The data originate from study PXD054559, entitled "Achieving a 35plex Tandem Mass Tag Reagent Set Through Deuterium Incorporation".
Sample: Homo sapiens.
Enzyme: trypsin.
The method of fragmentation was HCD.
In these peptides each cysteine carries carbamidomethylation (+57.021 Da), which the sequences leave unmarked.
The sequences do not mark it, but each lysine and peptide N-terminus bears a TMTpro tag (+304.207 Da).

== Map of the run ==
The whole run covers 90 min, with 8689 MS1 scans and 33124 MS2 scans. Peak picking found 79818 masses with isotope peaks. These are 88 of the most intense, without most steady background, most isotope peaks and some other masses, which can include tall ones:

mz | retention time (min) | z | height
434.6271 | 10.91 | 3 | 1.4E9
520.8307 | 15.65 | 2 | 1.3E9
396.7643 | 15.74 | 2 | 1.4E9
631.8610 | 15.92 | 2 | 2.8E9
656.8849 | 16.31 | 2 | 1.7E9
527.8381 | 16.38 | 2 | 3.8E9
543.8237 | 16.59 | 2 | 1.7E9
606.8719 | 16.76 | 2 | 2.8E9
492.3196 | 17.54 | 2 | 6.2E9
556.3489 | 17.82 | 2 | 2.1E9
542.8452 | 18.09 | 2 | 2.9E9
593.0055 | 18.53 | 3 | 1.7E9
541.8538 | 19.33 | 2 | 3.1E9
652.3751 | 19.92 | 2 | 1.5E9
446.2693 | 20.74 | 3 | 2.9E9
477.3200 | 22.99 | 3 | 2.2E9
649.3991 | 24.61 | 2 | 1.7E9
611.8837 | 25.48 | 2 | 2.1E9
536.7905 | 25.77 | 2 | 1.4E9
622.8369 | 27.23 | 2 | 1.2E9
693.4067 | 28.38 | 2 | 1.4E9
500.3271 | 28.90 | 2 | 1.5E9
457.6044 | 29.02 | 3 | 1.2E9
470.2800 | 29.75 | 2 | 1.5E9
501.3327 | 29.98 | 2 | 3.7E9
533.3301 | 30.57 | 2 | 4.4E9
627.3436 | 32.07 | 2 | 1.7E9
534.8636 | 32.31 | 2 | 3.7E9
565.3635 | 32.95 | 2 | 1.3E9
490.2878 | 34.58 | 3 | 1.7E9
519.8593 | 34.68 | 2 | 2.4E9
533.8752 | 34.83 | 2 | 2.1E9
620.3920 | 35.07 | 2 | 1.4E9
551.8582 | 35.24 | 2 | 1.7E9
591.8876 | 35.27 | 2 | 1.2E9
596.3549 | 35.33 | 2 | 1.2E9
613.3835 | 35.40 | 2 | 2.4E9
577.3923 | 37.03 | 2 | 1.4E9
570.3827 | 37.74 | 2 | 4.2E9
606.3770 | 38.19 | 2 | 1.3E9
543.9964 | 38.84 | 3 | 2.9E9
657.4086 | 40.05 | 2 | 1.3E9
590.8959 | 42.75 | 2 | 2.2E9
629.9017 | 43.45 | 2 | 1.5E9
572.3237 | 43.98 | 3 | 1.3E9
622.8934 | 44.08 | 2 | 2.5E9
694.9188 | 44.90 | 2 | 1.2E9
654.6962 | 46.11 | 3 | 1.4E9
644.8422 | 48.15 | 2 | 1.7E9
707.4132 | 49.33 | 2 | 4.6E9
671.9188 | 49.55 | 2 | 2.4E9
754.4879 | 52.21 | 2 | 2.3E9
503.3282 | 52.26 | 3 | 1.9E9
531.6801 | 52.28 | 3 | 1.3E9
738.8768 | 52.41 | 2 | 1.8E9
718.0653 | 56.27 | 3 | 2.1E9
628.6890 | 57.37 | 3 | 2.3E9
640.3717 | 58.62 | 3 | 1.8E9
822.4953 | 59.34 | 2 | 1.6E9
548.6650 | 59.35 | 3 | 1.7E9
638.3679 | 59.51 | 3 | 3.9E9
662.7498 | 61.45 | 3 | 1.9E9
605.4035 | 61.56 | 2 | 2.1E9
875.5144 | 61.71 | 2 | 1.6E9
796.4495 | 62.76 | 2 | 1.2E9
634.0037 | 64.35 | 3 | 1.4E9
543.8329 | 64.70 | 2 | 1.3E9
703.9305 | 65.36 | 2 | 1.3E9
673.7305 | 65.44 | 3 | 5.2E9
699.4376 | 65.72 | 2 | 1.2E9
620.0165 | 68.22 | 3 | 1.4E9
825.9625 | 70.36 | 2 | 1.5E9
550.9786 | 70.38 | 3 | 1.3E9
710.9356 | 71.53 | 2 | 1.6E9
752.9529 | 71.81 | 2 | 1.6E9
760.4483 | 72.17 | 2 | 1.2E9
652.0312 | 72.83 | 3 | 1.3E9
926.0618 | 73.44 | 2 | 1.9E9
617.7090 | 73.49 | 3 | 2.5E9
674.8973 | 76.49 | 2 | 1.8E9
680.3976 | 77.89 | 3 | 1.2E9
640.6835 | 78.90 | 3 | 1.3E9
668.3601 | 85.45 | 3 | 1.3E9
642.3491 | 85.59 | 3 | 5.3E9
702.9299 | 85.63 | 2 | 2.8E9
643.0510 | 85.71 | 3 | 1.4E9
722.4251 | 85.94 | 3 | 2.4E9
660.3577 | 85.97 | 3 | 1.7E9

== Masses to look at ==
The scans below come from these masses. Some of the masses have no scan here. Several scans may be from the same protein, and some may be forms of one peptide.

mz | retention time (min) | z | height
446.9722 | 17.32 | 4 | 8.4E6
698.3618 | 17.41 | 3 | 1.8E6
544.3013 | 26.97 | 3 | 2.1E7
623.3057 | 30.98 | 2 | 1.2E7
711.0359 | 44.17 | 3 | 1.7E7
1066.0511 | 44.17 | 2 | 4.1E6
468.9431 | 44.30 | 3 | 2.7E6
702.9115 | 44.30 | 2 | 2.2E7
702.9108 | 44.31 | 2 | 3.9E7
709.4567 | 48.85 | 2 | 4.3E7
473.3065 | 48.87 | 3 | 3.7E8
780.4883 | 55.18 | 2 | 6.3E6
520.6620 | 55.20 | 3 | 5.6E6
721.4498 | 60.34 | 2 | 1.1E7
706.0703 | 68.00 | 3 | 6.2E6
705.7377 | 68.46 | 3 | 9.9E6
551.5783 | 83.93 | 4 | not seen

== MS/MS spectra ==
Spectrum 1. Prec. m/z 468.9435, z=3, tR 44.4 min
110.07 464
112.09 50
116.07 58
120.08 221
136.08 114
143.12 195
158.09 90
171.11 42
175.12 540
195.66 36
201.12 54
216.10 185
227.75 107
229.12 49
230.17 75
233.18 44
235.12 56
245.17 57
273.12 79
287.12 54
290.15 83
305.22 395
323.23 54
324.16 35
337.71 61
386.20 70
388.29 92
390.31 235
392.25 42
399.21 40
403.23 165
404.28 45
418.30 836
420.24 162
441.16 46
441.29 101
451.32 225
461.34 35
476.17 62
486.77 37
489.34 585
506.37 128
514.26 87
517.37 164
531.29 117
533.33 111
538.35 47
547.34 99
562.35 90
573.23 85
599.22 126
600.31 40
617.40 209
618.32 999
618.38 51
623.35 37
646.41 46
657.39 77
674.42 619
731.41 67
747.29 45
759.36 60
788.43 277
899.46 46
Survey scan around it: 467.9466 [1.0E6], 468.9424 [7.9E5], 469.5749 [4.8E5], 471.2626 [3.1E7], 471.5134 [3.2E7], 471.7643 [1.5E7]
Proposed peptide: LAQGISQLDR - 0.99
Ion assignments: y1 at 175.12, y2 at 290.15, y3 at 403.23, y4 at 531.29, y5 at 618.32, y6 at 731.41, y7 at 788.43, b1 at 418.30, b2 at 489.34, b3 at 617.40, b4 at 674.42, y1-NH3 at 158.09, y2-NH3 at 273.12, y3-NH3 at 386.20, y4-NH3 at 514.26, y5-H2O at 600.31, y8-NH3 at 899.46, b4-NH3 at 657.39, a1 at 390.31, a2 at 461.34, GI-CO internal at 143.12, GI internal at 171.11, IS internal at 201.12, SQ internal at 216.10, LD internal at 229.12, imm(R-NH3) at 112.09, tag ion at 305.22

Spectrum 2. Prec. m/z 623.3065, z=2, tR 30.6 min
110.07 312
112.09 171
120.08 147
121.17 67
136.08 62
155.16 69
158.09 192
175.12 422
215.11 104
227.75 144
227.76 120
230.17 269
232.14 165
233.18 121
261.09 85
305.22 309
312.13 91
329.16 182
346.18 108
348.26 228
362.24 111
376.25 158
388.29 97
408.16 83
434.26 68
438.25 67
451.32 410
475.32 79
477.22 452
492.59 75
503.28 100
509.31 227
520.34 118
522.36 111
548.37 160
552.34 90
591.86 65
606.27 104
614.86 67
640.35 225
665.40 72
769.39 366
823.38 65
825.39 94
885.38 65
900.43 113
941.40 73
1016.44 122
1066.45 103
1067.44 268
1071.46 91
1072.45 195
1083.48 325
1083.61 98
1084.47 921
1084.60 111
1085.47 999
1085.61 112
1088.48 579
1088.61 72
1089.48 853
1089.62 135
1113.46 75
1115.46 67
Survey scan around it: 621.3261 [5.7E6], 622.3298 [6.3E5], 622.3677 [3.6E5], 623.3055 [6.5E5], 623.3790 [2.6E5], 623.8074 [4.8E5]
Proposed peptide: GFMEMNGR - 0.99
Ion assignments: y1 at 175.12, y2 at 232.14, y3 at 346.18, y4 at 477.22, y5 at 606.27, b1 at 362.24, b2 at 509.31, b3 at 640.35, b4 at 769.39, b5 at 900.43, y1-NH3 at 158.09, y2-NH3 at 215.11, y3-NH3 at 329.16, FME internal at 408.16, imm(R-NH3) at 112.09, imm(F) at 120.08, tag ion at 305.22

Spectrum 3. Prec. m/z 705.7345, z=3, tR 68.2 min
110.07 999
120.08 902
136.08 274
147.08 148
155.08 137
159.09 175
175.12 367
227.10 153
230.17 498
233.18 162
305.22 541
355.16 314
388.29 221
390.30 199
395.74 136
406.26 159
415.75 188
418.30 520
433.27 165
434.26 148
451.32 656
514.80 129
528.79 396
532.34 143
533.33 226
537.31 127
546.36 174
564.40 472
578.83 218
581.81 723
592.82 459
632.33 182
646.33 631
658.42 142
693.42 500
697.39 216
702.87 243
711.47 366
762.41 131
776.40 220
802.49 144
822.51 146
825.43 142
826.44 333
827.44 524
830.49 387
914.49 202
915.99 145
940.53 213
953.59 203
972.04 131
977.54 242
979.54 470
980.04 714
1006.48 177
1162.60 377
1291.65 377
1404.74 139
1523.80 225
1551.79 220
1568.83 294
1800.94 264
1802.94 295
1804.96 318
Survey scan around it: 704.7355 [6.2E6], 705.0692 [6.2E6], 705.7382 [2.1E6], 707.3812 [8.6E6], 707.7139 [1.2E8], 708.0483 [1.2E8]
Proposed peptide: TLRDQEDEIFKL - 0.99
Ion assignments: y2 at 564.40, y3 at 711.47, y5 at 953.59, b1 at 406.26, b4(2+) at 395.74, b7 at 1162.60, b7(2+) at 581.81, b8 at 1291.65, b8(2+) at 646.33, b9 at 1404.74, b9(2+) at 702.87, b10 at 1551.79, b10(2+) at 776.40, b3-NH3 at 658.42, a10 at 1523.80, EIFK internal at 822.51, imm(F) at 120.08, tag ion at 305.22

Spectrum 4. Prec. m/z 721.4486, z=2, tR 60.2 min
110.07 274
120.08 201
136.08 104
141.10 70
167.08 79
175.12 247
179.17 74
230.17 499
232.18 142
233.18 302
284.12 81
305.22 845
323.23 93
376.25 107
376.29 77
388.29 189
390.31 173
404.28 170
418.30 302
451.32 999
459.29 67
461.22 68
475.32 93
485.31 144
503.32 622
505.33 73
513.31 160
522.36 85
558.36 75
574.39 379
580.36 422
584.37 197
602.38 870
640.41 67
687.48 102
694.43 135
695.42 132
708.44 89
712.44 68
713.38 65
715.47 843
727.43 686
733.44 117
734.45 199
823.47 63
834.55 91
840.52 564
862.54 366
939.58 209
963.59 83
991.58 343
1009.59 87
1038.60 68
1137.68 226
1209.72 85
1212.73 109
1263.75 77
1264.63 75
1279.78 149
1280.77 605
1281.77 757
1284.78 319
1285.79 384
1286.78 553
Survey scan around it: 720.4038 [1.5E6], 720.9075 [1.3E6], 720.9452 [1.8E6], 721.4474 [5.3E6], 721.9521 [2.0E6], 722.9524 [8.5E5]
Proposed peptide: PTVLFEK - 0.98
Ion assignments: y1 at 451.32, y2 at 580.36, y3 at 727.43, y4 at 840.52, y5 at 939.58, b2 at 503.32, b3 at 602.38, b4 at 715.47, b5 at 862.54, b6 at 991.58, b2-H2O at 485.31, b3-H2O at 584.37, a2 at 475.32, a3 at 574.39, a4 at 687.48, a5 at 834.55, a6 at 963.59, prec-H2O(2+) at 712.44, imm(F) at 120.08, tag ion at 305.22

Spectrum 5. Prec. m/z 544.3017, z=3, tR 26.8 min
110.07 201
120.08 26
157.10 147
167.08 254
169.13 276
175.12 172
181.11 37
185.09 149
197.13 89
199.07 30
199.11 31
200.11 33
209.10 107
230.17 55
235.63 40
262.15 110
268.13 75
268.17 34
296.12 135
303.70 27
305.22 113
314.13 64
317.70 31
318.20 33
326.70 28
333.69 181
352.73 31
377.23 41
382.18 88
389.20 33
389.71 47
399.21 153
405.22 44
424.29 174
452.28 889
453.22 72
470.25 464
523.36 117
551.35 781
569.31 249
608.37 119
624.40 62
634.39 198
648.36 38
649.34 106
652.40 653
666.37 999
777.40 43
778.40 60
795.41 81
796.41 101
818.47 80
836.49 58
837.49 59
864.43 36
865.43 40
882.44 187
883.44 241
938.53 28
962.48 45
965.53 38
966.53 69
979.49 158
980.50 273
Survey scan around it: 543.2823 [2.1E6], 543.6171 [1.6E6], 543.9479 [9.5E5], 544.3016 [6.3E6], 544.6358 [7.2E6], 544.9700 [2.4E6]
Proposed peptide: FVTPSEPVAHSR - 0.99
Ion assignments: y1 at 175.12, y2 at 262.15, y3 at 399.21, y3(2+) at 200.11, y4 at 470.25, y4(2+) at 235.63, y5 at 569.31, y6 at 666.37, y6(2+) at 333.69, y7 at 795.41, y8 at 882.44, y9 at 979.49, b1 at 452.28, b2 at 551.35, b3 at 652.40, b5 at 836.49, b6 at 965.53, y3-NH3 at 382.18, y4-NH3 at 453.22, y6-H2O at 648.36, y6-NH3 at 649.34, y7-H2O at 777.40, y7-H2O(2+) at 389.20, y8-H2O at 864.43, b3-H2O at 634.39, b5-H2O at 818.47, a1 at 424.29, a2 at 523.36, a3 at 624.40, PS-CO internal at 157.10, PS-H2O internal at 167.08, PV-CO internal at 169.13, AH-CO internal at 181.11, PS internal at 185.09, PV internal at 197.13, TP internal at 199.11, AH internal at 209.10, PVA internal at 268.17, PSE-H2O internal at 296.12, PSE internal at 314.13, PVAH internal at 405.22, imm(H) at 110.07, imm(F) at 120.08, tag ion at 305.22, b5+i at 837.49, y8-H2O+i at 865.43

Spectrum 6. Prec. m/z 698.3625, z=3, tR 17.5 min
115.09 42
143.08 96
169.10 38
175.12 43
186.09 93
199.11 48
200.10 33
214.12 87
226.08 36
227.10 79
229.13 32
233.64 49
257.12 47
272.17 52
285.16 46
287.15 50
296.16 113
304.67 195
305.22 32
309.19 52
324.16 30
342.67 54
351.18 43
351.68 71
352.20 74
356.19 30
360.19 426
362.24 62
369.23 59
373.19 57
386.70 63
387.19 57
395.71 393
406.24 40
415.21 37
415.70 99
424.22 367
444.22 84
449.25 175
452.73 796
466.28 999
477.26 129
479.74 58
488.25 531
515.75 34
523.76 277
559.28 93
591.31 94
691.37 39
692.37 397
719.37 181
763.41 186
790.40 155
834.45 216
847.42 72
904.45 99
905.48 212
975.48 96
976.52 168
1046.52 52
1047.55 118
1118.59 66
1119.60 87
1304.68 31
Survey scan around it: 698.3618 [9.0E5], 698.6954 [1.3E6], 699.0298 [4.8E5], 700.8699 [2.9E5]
Proposed peptide: GDNQAGGAAAAAAAPEPPPR - 0.99
Ion assignments: y1 at 175.12, y2 at 272.17, y3 at 369.23, y4 at 466.28, y4(2+) at 233.64, y6 at 692.37, y7 at 763.41, y8 at 834.45, y9 at 905.48, y10 at 976.52, y11 at 1047.55, y12 at 1118.59, b1 at 362.24, b2 at 477.26, b3 at 591.31, b4 at 719.37, b5 at 790.40, b6 at 847.42, b7 at 904.45, b8 at 975.48, b9 at 1046.52, y3-NH3 at 352.20, y4-NH3 at 449.25, a4 at 691.37, AA-CO internal at 115.09, AA internal at 143.08, AP internal at 169.10, AGG internal at 186.09, PE-CO internal at 199.11, QA internal at 200.10, AAA internal at 214.12, PE internal at 227.10, QAG internal at 257.12, AAAA internal at 285.16, PEP internal at 324.16, y12+i at 1119.60

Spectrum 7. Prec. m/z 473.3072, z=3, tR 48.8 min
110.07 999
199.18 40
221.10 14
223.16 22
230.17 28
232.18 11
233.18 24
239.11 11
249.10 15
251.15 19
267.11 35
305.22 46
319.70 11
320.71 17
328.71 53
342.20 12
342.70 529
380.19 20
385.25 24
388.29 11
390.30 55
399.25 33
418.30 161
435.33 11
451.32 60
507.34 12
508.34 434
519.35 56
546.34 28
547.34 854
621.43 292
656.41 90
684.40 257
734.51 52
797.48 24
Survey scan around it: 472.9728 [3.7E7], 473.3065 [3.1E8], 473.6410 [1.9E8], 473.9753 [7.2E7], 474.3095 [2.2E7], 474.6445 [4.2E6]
Proposed peptide: IEHLIGK - 0.99
Ion assignments: y1 at 451.32, y2 at 508.34, y3 at 621.43, y4 at 734.51, b1 at 418.30, b2 at 547.34, b3 at 684.40, b3(2+) at 342.70, b4 at 797.48, b4(2+) at 399.25, a1 at 390.30, a2 at 519.35, a3 at 656.41, HL-CO internal at 223.16, EH-CO internal at 239.11, EH-H2O internal at 249.10, HL internal at 251.15, EH internal at 267.11, EHL internal at 380.19, imm(H) at 110.07, tag ion at 305.22

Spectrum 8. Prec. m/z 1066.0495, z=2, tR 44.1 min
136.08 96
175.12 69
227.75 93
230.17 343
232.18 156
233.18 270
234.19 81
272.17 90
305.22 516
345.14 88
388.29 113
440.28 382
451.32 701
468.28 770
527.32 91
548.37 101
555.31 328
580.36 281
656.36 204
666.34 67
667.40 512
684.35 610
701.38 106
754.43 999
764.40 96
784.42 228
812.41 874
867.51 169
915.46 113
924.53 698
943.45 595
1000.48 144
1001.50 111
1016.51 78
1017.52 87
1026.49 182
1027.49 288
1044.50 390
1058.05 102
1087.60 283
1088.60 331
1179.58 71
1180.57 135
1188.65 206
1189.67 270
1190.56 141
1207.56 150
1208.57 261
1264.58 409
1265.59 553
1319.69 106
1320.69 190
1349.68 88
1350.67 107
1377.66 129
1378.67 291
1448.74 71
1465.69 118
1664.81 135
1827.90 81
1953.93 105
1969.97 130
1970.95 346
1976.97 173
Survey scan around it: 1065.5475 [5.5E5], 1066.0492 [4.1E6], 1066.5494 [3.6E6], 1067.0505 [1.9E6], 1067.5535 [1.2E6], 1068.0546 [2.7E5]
Proposed peptide: YSEQMTYGISSEK - 0.99
Ion assignments: y1 at 451.32, y2 at 580.36, y3 at 667.40, y4 at 754.43, y5 at 867.51, y6 at 924.53, y7 at 1087.60, y8 at 1188.65, y9 at 1319.69, b1 at 468.28, b2 at 555.31, b3 at 684.35, b4 at 812.41, b5 at 943.45, b6 at 1044.50, b7 at 1207.56, b8 at 1264.58, b9 at 1377.66, b6-H2O at 1026.49, a1 at 440.28, a2 at 527.32, a3 at 656.36, a4 at 784.42, a5 at 915.46, a6 at 1016.51, a9 at 1349.68, SEQ internal at 345.14, imm(Y) at 136.08, tag ion at 305.22, a6+i at 1017.52, y7+i at 1088.60, b8+i at 1265.59

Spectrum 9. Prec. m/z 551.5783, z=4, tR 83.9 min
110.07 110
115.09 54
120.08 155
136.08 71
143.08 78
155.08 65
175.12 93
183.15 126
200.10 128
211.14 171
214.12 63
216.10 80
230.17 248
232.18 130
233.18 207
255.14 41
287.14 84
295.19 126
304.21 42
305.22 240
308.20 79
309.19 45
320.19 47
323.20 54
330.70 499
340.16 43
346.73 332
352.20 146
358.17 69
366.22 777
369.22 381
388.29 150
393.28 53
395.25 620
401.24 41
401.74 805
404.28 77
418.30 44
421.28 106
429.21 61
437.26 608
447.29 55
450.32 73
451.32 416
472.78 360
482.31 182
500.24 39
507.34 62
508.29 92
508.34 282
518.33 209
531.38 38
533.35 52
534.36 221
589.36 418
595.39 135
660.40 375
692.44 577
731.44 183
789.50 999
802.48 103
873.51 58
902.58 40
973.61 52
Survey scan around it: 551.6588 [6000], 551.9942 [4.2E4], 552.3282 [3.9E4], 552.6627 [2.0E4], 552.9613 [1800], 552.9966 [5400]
Proposed peptide: AAAAAAAAAASGAAIPPLIPPR - 0.99
Ion assignments: y1 at 175.12, y3 at 369.22, y4 at 482.31, y5 at 595.39, y6 at 692.44, y6(2+) at 346.73, y7 at 789.50, y7(2+) at 395.25, y8 at 902.58, y9 at 973.61, b2 at 447.29, b3 at 518.33, b4 at 589.36, b5 at 660.40, b6 at 731.44, b7 at 802.48, b8 at 873.51, y2-NH3 at 255.14, y3-NH3 at 352.20, AA-CO internal at 115.09, AA internal at 143.08, IP-CO internal at 183.15, GAA internal at 200.10, IP internal at 211.14, AAA internal at 214.12, ASG internal at 216.10, AASG internal at 287.14, IPP internal at 308.20, IPPL internal at 421.28, tag ion at 305.22

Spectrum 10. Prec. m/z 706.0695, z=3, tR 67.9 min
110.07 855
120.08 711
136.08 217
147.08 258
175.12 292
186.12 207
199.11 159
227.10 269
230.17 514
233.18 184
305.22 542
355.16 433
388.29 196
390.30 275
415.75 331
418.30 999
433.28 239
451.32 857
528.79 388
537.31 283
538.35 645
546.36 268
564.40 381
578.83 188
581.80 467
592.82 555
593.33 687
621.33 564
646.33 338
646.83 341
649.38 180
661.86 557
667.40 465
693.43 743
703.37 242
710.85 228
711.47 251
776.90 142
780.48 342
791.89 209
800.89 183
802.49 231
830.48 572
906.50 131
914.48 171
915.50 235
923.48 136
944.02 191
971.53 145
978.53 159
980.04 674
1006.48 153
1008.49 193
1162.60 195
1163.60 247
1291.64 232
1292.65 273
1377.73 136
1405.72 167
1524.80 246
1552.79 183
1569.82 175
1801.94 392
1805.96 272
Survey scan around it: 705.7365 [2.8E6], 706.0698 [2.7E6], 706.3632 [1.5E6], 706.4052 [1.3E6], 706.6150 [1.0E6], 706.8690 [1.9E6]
Proposed peptide: TLRDQEDEIFKL via the M+1 peak - 0.45 / something else - 0.55
Ion assignments: y2 at 564.40, y3 at 711.47, b7 at 1162.60, b7(2+) at 581.80, b8 at 1291.64, b8(2+) at 646.33, imm(F) at 120.08, tag ion at 305.22, b8(2+)+i at 646.83, b7+i at 1163.60, b8+i at 1292.65

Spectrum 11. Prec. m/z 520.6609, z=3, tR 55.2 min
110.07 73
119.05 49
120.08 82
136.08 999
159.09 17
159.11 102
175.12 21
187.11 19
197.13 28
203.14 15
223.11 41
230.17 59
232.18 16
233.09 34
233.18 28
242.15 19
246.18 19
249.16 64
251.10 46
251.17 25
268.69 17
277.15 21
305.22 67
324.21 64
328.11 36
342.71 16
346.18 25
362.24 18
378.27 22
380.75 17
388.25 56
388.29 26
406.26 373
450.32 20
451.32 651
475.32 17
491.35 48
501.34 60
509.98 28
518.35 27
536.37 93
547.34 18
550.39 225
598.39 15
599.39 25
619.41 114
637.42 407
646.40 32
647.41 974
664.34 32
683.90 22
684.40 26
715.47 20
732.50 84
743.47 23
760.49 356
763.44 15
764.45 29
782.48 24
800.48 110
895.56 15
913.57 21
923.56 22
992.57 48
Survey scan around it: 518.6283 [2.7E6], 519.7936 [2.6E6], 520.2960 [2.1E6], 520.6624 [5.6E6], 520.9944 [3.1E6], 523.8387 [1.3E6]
Proposed peptide: TIQLYSVK - 0.99
Ion assignments: y1 at 451.32, y2 at 550.39, y3 at 637.42, y4 at 800.48, y5 at 913.57, b1 at 406.26, b3 at 647.41, b4 at 760.49, b5 at 923.56, y4-H2O at 782.48, y5-H2O at 895.56, b2-H2O at 501.34, b4-NH3 at 743.47, b6-H2O at 992.57, a1 at 378.27, a2 at 491.35, a3 at 619.41, a4 at 732.50, SV-CO internal at 159.11, SV internal at 187.11, YS-CO internal at 223.11, YS-H2O internal at 233.09, IQ internal at 242.15, LY-CO internal at 249.16, YS internal at 251.10, LY internal at 277.15, imm(Y) at 136.08, tag ion at 305.22

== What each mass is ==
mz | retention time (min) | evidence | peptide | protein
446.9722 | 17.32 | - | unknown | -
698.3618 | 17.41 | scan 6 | GDNQAGGAAAAAAAPEPPPR | IRS4
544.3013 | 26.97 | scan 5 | FVTPSEPVAHSR | IRS4
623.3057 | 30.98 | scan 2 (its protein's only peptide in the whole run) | GFMEMNGR | AUP1 (rests on one peptide)
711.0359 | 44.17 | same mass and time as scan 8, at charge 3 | YSEQMTYGISSEK | CHUK
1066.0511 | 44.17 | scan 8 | YSEQMTYGISSEK | CHUK
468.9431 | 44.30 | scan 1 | LAQGISQLDR | COG5
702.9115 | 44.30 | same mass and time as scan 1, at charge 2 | LAQGISQLDR | COG5
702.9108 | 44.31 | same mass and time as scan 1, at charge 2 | LAQGISQLDR | COG5
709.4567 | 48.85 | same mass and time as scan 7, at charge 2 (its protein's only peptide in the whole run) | IEHLIGK | DDX47 (rests on one peptide)
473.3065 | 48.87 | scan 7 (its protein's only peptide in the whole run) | IEHLIGK | DDX47 (rests on one peptide)
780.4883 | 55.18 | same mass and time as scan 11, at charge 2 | TIQLYSVK | COG5
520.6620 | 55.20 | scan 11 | TIQLYSVK | COG5
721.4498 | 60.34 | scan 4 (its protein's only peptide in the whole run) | PTVLFEK | MAP1S (rests on one peptide)
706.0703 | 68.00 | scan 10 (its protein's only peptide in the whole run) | TLRDQEDEIFKL via the M+1 peak (only a guess) | LYSMD1, if the peptide is right (rests on one peptide)
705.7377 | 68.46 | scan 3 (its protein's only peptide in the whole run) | TLRDQEDEIFKL | LYSMD1 (rests on one peptide)
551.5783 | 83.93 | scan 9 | AAAAAAAAAASGAAIPPLIPPR | IRS4

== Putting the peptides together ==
- Scans 1 and 11: 2 peptides of Conserved oligomeric Golgi complex subunit 5 (COG5, Q9UP83). These scans cover residues 95-104 and 545-552 of its 860 residues.
- Scans 5, 6 and 9: 3 peptides of Insulin receptor substrate 4 (IRS4, O14654). These scans cover residues 124-145, 399-410 and 1199-1218 of its 1257 residues.